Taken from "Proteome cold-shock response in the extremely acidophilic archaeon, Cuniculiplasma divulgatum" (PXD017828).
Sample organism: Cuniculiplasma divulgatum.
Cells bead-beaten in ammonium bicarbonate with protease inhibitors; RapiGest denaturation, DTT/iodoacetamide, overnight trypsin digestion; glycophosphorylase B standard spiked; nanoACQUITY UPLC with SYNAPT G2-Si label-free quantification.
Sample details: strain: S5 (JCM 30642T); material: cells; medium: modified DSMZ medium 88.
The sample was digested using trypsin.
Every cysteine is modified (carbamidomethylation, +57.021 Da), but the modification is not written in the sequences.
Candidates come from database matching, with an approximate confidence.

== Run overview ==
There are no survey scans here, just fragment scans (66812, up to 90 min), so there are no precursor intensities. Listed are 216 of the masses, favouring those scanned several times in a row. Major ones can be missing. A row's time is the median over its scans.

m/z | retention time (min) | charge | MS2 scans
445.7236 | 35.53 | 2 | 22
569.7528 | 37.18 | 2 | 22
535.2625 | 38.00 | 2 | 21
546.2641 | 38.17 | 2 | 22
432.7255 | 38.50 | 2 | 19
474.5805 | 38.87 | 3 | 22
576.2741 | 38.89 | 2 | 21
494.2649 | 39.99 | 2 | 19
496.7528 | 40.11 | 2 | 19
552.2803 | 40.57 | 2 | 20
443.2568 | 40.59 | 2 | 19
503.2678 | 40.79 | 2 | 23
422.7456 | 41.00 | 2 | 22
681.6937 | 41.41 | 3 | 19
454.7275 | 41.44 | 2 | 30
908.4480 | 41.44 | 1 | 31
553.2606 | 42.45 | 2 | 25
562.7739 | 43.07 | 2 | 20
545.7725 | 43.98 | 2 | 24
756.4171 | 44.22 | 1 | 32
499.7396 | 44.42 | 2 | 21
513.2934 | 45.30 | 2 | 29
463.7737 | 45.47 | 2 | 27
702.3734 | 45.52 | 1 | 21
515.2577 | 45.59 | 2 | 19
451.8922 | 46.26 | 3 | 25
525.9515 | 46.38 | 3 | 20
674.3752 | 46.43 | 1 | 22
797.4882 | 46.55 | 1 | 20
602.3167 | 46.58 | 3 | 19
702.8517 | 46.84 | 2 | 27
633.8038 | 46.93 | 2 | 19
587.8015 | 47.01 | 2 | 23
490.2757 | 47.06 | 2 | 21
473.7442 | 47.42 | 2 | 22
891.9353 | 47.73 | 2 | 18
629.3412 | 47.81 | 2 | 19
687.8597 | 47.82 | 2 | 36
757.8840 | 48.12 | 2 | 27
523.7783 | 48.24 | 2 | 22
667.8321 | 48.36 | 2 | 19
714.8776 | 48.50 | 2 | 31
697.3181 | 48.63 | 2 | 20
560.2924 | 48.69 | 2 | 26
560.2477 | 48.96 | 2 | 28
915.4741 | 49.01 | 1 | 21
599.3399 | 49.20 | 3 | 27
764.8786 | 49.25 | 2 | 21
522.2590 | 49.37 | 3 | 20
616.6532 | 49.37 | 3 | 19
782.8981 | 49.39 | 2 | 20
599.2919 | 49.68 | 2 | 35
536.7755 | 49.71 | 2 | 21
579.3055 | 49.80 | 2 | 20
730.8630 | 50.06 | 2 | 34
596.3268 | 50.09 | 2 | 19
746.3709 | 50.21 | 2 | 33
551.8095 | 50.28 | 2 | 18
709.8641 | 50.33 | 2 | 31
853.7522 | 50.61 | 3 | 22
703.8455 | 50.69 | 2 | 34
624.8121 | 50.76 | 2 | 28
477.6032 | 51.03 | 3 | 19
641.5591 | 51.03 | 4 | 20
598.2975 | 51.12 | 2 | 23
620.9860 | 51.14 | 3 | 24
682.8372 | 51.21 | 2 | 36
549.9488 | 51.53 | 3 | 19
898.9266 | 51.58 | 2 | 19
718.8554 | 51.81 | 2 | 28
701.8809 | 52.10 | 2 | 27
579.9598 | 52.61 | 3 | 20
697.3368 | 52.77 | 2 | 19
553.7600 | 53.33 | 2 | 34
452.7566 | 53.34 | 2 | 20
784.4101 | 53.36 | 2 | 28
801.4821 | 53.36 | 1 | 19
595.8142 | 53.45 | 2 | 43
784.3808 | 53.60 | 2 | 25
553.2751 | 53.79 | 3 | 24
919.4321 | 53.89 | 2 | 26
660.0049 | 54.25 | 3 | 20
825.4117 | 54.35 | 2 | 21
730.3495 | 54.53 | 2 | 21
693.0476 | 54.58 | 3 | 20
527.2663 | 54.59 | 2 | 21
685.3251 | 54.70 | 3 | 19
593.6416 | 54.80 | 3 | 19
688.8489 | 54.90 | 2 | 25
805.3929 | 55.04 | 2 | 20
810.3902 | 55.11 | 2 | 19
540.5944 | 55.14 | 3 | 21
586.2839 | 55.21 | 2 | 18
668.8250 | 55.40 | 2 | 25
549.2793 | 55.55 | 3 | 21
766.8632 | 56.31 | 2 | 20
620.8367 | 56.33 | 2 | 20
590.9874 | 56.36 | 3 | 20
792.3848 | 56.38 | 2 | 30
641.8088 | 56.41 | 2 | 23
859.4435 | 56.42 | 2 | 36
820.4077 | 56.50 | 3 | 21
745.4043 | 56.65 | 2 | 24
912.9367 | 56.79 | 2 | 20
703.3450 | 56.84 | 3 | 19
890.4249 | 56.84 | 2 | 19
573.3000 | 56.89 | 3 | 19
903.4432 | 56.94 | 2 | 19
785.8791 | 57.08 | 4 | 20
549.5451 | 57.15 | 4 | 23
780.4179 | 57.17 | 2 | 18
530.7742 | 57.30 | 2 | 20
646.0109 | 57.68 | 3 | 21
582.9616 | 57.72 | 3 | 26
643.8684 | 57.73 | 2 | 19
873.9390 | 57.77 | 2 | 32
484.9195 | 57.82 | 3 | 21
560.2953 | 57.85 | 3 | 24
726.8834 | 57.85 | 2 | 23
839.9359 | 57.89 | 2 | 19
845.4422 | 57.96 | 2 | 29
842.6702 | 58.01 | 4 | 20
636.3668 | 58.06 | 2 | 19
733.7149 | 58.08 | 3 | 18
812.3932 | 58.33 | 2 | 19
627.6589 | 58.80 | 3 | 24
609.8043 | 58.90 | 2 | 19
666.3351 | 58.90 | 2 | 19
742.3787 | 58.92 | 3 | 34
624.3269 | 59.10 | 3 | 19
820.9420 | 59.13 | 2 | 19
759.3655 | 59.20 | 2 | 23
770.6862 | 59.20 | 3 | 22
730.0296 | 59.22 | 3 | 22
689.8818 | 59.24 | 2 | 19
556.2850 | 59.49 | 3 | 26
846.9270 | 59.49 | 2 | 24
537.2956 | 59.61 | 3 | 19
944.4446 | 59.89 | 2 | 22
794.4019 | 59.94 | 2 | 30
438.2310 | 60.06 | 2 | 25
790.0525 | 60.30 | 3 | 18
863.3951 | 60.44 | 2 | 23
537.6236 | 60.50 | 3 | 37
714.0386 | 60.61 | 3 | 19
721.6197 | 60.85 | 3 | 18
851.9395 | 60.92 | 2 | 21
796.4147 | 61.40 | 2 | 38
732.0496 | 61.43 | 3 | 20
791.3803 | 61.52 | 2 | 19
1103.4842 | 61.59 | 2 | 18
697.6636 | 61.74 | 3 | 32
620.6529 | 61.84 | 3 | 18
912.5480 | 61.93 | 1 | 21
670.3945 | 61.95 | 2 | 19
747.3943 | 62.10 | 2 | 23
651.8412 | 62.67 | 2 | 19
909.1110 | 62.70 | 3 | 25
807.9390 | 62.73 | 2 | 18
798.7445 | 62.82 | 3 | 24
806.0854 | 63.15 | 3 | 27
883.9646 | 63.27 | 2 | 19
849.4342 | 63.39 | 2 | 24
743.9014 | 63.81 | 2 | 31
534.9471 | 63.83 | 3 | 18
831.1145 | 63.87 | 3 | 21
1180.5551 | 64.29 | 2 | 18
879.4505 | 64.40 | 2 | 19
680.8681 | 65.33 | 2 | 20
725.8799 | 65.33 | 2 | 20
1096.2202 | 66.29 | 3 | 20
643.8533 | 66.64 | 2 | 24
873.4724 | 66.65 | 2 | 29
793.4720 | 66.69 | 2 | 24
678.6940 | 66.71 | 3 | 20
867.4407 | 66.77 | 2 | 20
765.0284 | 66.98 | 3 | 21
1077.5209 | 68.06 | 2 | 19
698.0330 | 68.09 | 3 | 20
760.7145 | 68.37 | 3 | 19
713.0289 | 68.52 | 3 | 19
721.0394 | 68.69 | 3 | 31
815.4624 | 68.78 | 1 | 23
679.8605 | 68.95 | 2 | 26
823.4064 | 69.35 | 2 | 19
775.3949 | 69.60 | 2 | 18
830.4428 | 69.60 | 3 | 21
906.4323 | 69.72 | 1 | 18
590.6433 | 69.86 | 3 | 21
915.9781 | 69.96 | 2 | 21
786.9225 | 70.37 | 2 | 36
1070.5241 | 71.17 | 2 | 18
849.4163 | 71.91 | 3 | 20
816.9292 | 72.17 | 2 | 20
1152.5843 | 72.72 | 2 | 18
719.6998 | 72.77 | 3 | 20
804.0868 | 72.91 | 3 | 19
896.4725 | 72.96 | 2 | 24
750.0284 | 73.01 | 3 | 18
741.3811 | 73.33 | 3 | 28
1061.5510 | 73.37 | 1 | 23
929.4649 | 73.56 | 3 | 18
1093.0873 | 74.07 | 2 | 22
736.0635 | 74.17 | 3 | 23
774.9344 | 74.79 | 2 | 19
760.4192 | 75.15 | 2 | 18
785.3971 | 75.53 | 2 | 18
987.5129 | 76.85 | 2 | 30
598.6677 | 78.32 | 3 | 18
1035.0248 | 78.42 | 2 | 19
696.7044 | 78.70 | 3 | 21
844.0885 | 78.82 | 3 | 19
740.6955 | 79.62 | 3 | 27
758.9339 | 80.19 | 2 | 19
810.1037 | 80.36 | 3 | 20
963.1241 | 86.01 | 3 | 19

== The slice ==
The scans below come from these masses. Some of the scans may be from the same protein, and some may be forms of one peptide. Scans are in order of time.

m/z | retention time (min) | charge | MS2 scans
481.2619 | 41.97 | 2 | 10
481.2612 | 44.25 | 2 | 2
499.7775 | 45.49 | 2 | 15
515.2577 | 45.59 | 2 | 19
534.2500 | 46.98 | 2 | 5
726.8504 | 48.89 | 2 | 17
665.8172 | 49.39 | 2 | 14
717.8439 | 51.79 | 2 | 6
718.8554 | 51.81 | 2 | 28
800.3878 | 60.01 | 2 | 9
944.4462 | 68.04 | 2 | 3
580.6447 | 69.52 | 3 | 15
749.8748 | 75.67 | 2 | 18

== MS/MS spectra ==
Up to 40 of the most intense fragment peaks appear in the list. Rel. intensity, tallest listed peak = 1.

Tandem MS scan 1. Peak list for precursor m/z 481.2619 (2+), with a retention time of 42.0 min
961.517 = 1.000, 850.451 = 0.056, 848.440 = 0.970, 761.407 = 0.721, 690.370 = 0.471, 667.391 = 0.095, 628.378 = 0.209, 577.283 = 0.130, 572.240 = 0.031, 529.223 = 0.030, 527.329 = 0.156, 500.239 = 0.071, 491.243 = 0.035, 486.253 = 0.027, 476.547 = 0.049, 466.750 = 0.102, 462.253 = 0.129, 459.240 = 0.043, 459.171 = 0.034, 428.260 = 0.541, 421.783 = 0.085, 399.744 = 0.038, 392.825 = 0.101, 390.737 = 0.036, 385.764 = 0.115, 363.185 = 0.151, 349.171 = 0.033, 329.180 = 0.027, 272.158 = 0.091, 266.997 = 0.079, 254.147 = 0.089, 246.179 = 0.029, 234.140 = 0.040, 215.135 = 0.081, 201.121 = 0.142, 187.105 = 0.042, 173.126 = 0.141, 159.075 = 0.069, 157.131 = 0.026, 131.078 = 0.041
Fragment ions:
961.517: precursor
848.440: y8
761.407: y7
690.370: y6
363.185: y3
201.121: b2
173.126: a2
577.283: y5
462.253: y4
272.158: b3
254.147: b3-18
159.075: internal SA
Proposed peptide: ISALDVSEK
Estimated probability: 0.99
From: Large ribosomal subunit protein eL18 (rpl18e, A0A1N5VRV6)

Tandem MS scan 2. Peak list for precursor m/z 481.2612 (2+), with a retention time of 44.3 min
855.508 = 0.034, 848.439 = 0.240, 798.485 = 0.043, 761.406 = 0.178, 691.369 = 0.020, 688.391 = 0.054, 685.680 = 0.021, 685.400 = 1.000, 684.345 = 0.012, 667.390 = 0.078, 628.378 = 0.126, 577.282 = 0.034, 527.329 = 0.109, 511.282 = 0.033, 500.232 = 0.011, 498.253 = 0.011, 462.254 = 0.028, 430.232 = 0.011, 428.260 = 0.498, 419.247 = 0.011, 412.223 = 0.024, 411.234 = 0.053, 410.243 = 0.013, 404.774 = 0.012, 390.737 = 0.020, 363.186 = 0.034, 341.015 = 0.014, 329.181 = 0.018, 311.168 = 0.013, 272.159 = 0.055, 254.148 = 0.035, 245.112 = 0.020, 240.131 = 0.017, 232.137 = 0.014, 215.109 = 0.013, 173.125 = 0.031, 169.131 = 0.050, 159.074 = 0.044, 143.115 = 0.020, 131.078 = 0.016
Same precursor as scan 1, but 2 min later. The peaks in common include scan 1's b3, y3, y4, y5, y7 and y8.
Fragment ions:
848.439: y8
761.406: y7
272.159: b3
254.148: b3-18
577.282: y5
363.186: y3
173.125: a2
462.254: y4
Proposed peptide: ISALDVSEK
Estimated probability: 0.99
From: Large ribosomal subunit protein eL18 (rpl18e, A0A1N5VRV6)

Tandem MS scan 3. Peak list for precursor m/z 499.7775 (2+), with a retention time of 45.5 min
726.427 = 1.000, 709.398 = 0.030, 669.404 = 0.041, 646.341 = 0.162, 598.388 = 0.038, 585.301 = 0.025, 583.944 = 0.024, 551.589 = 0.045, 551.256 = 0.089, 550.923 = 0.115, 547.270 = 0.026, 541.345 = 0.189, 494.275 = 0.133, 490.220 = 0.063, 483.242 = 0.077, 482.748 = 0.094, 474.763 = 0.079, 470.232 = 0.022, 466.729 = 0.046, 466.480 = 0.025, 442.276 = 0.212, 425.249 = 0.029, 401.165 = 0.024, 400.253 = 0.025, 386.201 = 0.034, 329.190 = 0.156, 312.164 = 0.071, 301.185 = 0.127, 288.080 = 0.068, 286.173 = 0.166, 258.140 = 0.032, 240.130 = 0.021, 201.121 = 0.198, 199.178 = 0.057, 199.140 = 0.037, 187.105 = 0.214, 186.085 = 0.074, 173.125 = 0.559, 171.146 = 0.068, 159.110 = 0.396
Fragment ions:
187.105: y2-17
301.185: y3
288.080: b3
598.388: y6
400.253: y4
401.165: b4
Proposed peptide: DGDIVVVPGK
Estimated probability: 0.90
From: Large ribosomal subunit protein eL18 (rpl18e, A0A1N5VRV6)

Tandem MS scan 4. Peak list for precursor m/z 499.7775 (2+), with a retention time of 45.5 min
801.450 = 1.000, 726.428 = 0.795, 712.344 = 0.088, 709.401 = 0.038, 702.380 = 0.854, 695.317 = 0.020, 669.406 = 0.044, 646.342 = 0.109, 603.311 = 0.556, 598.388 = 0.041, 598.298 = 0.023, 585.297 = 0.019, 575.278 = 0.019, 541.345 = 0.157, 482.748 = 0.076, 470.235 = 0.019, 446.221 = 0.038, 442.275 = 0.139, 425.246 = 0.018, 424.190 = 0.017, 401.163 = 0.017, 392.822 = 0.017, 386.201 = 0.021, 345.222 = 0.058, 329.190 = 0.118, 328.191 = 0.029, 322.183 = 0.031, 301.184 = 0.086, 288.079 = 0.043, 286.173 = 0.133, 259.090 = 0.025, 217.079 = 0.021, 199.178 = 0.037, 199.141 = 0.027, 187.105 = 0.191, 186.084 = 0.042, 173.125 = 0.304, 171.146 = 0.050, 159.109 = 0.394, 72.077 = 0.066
Same precursor as scan 3 and at about the same time. Shared peaks include that scan's b3, b4, y3 and y6.
Fragment ions:
187.105: y2-17
301.184: y3
288.079: b3
598.388: y6
401.163: b4
Proposed peptide: DGDIVVVPGK
Estimated probability: 0.90
From: Large ribosomal subunit protein eL18 (rpl18e, A0A1N5VRV6)

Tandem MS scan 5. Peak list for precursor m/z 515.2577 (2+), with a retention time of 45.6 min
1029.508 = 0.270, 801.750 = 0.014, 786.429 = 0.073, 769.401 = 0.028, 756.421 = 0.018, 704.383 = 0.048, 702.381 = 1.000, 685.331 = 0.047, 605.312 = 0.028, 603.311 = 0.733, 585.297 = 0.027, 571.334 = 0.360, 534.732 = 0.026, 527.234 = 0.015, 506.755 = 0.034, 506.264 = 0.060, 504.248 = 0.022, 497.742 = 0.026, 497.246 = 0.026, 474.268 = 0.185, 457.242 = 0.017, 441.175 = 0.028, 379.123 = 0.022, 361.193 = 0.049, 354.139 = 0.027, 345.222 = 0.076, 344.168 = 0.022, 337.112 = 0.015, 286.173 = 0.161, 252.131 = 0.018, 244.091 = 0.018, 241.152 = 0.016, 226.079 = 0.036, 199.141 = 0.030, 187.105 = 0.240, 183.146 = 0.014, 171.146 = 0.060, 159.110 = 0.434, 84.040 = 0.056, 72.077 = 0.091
Fragment ions:
571.334: y4
1029.508: precursor
286.173: y4(2+)
786.429: y6
506.264: precursor-18(2+)
361.193: y2
226.079: b2-18
506.755: precursor-17(2+)
769.401: y6-17
441.175: b4-18
354.139: b3-18
344.168: y2-17
244.091: b2
Proposed peptide: ENQSPLWR
Estimated probability: 0.90
From: Large ribosomal subunit protein eL18 (rpl18e, A0A1N5VRV6)

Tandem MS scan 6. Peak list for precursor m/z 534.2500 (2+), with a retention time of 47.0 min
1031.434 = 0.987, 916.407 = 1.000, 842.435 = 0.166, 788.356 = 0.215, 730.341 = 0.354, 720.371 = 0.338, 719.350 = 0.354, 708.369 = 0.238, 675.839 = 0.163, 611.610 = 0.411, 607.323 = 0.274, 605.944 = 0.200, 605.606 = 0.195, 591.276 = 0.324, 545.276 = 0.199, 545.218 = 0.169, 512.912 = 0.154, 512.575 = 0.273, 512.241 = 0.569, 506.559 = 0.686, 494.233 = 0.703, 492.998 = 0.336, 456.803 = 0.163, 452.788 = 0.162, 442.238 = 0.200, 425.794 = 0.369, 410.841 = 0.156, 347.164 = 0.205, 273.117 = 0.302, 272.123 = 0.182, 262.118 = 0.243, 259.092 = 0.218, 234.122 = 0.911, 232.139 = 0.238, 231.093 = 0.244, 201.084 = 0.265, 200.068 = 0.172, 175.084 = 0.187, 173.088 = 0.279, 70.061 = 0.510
Fragment ions:
494.233: y4
607.323: y5
231.093: a2
232.139: y2
708.369: y6
259.092: b2
347.164: y3
Proposed peptide: EETTLFDGR
Estimated probability: 0.99
From: Uncharacterized protein (CPM_0491, A0A1N5TBU3)

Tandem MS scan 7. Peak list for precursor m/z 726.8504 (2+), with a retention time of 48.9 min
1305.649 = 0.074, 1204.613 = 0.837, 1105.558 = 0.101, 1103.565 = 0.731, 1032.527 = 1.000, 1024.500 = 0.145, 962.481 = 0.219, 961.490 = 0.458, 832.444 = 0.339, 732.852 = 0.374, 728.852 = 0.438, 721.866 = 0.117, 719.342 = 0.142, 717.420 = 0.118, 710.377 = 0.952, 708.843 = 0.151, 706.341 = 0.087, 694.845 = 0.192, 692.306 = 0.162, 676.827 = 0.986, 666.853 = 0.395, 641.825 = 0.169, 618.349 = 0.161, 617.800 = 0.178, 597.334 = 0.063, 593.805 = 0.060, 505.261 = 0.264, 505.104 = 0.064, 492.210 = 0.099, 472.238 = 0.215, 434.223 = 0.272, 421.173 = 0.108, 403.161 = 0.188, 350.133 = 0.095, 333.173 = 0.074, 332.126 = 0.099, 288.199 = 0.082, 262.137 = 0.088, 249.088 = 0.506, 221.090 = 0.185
Fragment ions:
1032.527: y10
1204.613: y12
1103.565: y11
249.088: b2
961.490: y9
832.444: y8
434.223: y4
505.261: y5
472.238: y9-18(2+)
694.845: precursor-64(2+)
403.161: b4-18
618.349: y6
717.420: y7
421.173: b4
492.210: b5
332.126: b3-18
350.133: b3
262.137: y2
333.173: y3
1305.649: y13
593.805: y12-18(2+)
Proposed peptide: M[+15.9949]TTAAEDVLATADK
Estimated probability: 0.99
From: Glutamate dehydrogenase (CPM_1207, A0A1N5V2F4)

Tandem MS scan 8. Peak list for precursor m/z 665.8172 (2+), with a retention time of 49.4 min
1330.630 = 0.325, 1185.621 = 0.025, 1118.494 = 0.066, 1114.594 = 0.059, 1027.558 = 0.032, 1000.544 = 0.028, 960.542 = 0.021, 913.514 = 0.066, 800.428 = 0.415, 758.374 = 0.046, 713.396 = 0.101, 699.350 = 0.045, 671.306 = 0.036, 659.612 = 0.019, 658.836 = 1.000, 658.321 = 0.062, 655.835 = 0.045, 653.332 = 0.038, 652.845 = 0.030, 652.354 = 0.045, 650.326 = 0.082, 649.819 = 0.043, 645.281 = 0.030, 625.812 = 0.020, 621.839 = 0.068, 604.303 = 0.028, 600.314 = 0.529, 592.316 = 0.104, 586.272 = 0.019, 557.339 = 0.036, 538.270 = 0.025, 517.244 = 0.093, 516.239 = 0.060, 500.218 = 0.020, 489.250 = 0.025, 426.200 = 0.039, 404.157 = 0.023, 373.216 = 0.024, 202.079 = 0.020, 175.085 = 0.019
Fragment ions:
1330.630: precursor
1118.494: y9
516.239: y4
758.374: y6
645.281: y5
Proposed peptide: VIDNMLEPEDR
Estimated probability: 0.90
From: Uncharacterized protein (CPM_0491, A0A1N5TBU3)

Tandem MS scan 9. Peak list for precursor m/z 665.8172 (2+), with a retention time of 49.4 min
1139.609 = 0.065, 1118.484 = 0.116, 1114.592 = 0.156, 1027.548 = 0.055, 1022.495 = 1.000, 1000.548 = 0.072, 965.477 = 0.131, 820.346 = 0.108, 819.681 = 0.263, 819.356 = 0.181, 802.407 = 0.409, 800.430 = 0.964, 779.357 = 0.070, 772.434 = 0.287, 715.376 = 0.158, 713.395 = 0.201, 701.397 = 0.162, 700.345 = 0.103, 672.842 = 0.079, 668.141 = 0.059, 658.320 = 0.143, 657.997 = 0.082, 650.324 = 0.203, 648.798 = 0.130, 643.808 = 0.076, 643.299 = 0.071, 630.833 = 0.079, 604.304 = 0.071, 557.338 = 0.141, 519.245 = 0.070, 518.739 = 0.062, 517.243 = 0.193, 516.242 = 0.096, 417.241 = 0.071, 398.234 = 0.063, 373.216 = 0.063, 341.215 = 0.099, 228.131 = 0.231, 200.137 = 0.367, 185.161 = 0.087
Fragment ions:
1118.484: y9
516.242: y4
185.161: a2
Proposed peptide: VIDNMLEPEDR
Estimated probability: 0.60
From: Uncharacterized protein (CPM_0491, A0A1N5TBU3), if the peptide is right

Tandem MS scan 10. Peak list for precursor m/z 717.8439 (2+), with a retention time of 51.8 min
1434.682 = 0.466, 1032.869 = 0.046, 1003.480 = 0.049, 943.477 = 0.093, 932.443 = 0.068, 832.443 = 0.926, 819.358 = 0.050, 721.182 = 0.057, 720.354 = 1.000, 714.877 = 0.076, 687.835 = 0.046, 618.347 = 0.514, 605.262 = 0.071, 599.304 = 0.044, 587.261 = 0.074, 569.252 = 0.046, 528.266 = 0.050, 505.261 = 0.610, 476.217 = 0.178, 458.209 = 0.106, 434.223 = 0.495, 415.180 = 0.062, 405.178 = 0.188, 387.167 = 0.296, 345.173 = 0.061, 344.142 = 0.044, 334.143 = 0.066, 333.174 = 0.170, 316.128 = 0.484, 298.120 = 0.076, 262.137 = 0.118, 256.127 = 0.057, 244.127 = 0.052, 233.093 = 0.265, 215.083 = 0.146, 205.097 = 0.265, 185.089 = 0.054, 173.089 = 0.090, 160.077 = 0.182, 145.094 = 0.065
Fragment ions:
832.443: y8
505.261: y5
618.347: y6
434.223: y4
1434.682: precursor
333.174: y3
262.137: y2
943.477: y9-18
415.180: internal AEDV
256.127: internal T[-18.0106]TA
244.127: y2-18
344.142: internal EDV
Proposed peptide: M[+15.9949]T[-18.0106]TAAEDVLATADK
Estimated probability: 0.30
Not ruled out: M[+15.9949]TT[-18.0106]AAEDVLATADK 0.30; M[+15.9949]TTAAE[-18.0106]DVLATADK 0.30
From: Glutamate dehydrogenase (CPM_1207, A0A1N5V2F4)

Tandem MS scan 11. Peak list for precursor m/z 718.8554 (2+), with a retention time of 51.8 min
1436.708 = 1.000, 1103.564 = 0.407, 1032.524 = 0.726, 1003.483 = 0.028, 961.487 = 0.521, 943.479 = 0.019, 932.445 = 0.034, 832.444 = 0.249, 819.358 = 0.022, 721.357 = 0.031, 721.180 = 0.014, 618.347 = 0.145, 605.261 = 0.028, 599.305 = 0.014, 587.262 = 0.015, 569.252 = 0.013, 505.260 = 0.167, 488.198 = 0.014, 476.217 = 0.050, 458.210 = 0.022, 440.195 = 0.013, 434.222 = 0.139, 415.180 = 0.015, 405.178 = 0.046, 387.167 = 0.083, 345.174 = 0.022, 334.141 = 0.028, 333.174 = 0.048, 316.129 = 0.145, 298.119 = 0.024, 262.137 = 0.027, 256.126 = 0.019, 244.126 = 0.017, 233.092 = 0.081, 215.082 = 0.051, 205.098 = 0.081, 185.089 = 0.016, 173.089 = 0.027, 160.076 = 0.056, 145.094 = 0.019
Compared with scan 7, this peptide measures about 15.99 Da lighter. The peaks in common include that scan's y3, y4, y5, y6, y8, y9, y10 and y11. Shifted by that mass: scan 7's b2 to 233.092, b3 to 334.141, b4 to 405.178, b5 to 476.217.
Fragment ions:
1032.524: y10
961.487: y9
1103.564: y11
832.444: y8
505.260: y5
618.347: y6
316.129: b3-18
434.222: y4
387.167: b4-18
205.098: a2
233.092: b2
215.082: b2-18
476.217: b5
333.174: y3
405.178: b4
932.445: b9
605.261: b6
1003.483: b10
334.141: b3
262.137: y2
819.358: b8
458.210: b5-18
943.479: y9-18
244.126: y2-18
415.180: internal AEDV
Proposed peptide: MTTAAEDVLATADK
Estimated probability: 0.90
From: Glutamate dehydrogenase (CPM_1207, A0A1N5V2F4)

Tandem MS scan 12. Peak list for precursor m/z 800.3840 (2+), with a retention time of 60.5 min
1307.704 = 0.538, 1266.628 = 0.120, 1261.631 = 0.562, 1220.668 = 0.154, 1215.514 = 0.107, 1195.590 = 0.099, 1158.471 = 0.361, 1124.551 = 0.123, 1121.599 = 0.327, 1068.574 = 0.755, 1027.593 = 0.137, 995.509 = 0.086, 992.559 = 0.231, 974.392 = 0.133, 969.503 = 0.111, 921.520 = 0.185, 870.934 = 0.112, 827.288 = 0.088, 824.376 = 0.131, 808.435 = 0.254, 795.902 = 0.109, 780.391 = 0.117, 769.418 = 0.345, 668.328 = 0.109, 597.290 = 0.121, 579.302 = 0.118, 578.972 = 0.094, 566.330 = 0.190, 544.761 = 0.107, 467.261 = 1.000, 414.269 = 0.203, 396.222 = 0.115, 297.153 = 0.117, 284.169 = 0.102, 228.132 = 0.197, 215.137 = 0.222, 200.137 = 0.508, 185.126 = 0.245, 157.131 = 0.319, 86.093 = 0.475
Compared with scan 11, this peptide measures about 163.06 Da heavier. Moved by the same mass: scan 11's y4 to 597.290 (y5 here), y5 to 668.328 (y6 here), y8 to 995.509 (y9 here), y9 to 1124.551 (y10 here), y10 to 1195.590 (y11 here).
Fragment ions:
1124.551: y10
597.290: y5
1266.628: y12
668.328: y6
1195.590: y11
995.509: y9
Proposed peptide: MTTAAEDVLATADKY
Estimated probability: 0.90
From: Glutamate dehydrogenase (CPM_1207, A0A1N5V2F4)

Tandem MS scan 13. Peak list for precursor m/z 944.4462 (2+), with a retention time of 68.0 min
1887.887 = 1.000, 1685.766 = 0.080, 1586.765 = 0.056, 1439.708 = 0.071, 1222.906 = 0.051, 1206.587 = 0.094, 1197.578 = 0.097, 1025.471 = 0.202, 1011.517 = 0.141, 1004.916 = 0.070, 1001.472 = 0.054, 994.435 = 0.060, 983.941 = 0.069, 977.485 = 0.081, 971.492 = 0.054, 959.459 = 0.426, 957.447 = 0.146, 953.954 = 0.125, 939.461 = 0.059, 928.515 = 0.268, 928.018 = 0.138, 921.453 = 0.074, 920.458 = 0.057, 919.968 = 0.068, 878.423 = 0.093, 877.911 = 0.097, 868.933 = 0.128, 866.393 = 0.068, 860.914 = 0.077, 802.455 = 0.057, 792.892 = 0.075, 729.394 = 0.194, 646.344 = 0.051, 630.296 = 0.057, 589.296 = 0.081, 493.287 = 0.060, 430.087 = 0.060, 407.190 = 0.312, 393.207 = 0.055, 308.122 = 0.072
Fragment ions:
1887.887: precursor
877.911: y15-18(2+)
878.423: y15-17(2+)
802.455: y7
646.344: y5
Proposed peptide: DAFYTMEDIGVLQTER
Estimated probability: 0.60
From: Uncharacterized protein (CPM_0491, A0A1N5TBU3), if the peptide is right

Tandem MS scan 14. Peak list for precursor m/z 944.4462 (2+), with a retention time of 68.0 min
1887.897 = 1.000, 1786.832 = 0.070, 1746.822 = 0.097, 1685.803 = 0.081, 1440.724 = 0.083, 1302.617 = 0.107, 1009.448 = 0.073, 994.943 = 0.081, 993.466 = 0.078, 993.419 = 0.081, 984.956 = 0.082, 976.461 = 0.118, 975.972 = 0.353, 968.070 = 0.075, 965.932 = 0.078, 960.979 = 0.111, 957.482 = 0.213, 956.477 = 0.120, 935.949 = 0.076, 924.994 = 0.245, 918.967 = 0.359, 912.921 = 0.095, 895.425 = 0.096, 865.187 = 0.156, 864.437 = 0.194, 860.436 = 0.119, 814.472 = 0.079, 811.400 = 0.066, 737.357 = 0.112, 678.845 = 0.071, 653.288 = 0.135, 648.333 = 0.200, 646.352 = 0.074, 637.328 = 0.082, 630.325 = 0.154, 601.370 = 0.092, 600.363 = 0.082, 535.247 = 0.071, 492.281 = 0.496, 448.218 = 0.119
Fragment ions:
646.352: y5
Proposed peptide: DAFYTMEDIGVLQTER
Estimated probability: 0.60
From: Uncharacterized protein (CPM_0491, A0A1N5TBU3), if the peptide is right

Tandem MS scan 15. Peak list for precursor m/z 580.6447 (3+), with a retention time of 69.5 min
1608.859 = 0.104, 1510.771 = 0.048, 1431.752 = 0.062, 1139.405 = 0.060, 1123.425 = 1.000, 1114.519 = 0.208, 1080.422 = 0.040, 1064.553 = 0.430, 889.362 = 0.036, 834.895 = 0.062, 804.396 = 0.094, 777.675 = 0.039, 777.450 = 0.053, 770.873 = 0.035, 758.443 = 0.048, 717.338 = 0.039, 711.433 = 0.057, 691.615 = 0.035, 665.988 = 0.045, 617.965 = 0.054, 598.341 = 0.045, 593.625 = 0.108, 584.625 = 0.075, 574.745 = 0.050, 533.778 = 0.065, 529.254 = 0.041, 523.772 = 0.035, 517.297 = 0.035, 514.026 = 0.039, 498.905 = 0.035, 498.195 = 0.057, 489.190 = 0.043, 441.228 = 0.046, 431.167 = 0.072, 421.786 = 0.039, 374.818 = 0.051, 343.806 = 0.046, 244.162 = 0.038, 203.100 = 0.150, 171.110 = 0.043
Fragment ions:
777.450: y7
717.338: b7
517.297: y5
Proposed peptide: IKDSGSEFVFLADLAK
Estimated probability: 0.60
From: Large ribosomal subunit protein eL18 (rpl18e, A0A1N5VRV6), if the peptide is right

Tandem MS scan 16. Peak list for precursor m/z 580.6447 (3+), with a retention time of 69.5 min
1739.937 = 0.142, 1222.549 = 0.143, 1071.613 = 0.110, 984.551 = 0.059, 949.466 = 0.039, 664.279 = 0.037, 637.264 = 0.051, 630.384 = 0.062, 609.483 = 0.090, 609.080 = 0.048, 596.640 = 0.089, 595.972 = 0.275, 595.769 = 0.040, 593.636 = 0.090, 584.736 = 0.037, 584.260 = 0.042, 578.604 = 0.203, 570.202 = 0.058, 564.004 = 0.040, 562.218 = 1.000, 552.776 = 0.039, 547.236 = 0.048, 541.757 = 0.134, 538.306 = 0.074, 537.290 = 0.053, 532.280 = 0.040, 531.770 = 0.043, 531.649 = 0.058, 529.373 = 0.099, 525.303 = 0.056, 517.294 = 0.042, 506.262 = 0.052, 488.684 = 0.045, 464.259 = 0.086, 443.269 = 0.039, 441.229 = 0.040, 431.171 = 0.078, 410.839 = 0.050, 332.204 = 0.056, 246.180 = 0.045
Fragment ions:
630.384: y6
517.294: y5
Proposed peptide: IKDSGSEFVFLADLAK
Estimated probability: 0.60
From: Large ribosomal subunit protein eL18 (rpl18e, A0A1N5VRV6), if the peptide is right

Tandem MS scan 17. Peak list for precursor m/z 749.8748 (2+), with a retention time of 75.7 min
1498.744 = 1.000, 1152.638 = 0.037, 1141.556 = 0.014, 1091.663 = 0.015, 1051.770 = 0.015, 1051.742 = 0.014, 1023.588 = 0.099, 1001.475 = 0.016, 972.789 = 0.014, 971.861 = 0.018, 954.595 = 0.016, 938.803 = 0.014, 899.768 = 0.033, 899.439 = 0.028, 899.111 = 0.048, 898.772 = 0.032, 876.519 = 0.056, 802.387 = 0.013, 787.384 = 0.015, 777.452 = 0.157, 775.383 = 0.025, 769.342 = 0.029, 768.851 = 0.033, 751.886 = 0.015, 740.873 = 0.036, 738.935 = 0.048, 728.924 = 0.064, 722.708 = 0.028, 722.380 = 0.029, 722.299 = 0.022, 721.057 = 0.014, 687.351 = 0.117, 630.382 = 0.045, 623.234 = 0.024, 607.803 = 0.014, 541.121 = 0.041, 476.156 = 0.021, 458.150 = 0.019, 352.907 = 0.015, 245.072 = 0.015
Fragment ions:
1498.744: precursor
777.452: y7
1023.588: y9
876.519: y8
630.382: y6
1152.638: y10
740.873: precursor-18(2+)
623.234: b6
722.299: b7
458.150: b5-18
Proposed peptide: DSGSEFVFLADLAK
Estimated probability: 0.90
From: Large ribosomal subunit protein eL18 (rpl18e, A0A1N5VRV6)

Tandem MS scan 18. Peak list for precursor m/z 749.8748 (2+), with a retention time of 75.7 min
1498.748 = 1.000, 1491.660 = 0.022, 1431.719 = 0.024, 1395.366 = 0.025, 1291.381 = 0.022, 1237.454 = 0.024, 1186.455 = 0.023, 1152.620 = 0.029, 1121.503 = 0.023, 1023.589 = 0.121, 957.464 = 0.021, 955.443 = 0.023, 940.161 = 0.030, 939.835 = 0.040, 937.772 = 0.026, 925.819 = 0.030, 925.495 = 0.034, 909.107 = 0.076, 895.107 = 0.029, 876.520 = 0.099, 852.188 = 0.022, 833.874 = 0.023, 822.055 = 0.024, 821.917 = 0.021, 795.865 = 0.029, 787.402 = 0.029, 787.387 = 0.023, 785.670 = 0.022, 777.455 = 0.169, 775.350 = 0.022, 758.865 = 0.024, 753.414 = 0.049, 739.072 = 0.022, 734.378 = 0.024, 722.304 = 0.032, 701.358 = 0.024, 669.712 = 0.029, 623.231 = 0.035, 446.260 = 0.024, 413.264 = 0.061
Same precursor as scan 17 and at about the same time. Shared peaks include that scan's b6, b7, y7, y8, y9 and y10.
Fragment ions:
1498.748: precursor
777.455: y7
1023.589: y9
876.520: y8
623.231: b6
722.304: b7
1152.620: y10
446.260: y4
Proposed peptide: DSGSEFVFLADLAK
Estimated probability: 0.90
From: Large ribosomal subunit protein eL18 (rpl18e, A0A1N5VRV6)

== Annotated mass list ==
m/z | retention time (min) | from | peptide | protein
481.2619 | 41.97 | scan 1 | ISALDVSEK | rpl18e
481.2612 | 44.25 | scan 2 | ISALDVSEK | rpl18e
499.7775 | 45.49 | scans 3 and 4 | DGDIVVVPGK | rpl18e
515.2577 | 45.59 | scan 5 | ENQSPLWR | rpl18e
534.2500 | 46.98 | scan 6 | EETTLFDGR | Uncharacterized protein (A0A1N5TBU3)
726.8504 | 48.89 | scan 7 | M[+15.9949]TTAAEDVLATADK | Glutamate dehydrogenase (A0A1N5V2F4)
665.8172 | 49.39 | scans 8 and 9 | VIDNMLEPEDR | Uncharacterized protein (A0A1N5TBU3)
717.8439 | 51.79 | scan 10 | M[+15.9949]T[-18.0106]TAAEDVLATADK (site uncertain) | Glutamate dehydrogenase (A0A1N5V2F4)
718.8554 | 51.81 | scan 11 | MTTAAEDVLATADK | Glutamate dehydrogenase (A0A1N5V2F4)
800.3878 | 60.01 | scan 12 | MTTAAEDVLATADKY | Glutamate dehydrogenase (A0A1N5V2F4)
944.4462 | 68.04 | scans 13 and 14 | DAFYTMEDIGVLQTER (uncertain) | Uncharacterized protein (A0A1N5TBU3), if the peptide is right
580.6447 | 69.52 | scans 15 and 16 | IKDSGSEFVFLADLAK (uncertain) | rpl18e, if the peptide is right
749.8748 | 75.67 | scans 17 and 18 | DSGSEFVFLADLAK | rpl18e

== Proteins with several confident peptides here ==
- Scans 1, 2, 3, 4, 5, 17 and 18: 4 peptides of Large ribosomal subunit protein eL18 (rpl18e, A0A1N5VRV6). These scans cover residues 26-33, 60-69, 82-90 and 97-110 of its 122 residues. Scans 15 and 16 may belong here too.
- Scans 6 and 8: 2 peptides of Uncharacterized protein (CPM_0491, A0A1N5TBU3). These scans cover residues 101-111 and 128-136 of its 183 residues. Scans 9, 13 and 14 may belong here too.
- Scans 7, 10, 11 and 12: 2 peptides of Glutamate dehydrogenase (CPM_1207, A0A1N5V2F4). These scans cover residues 376-390 of its 416 residues.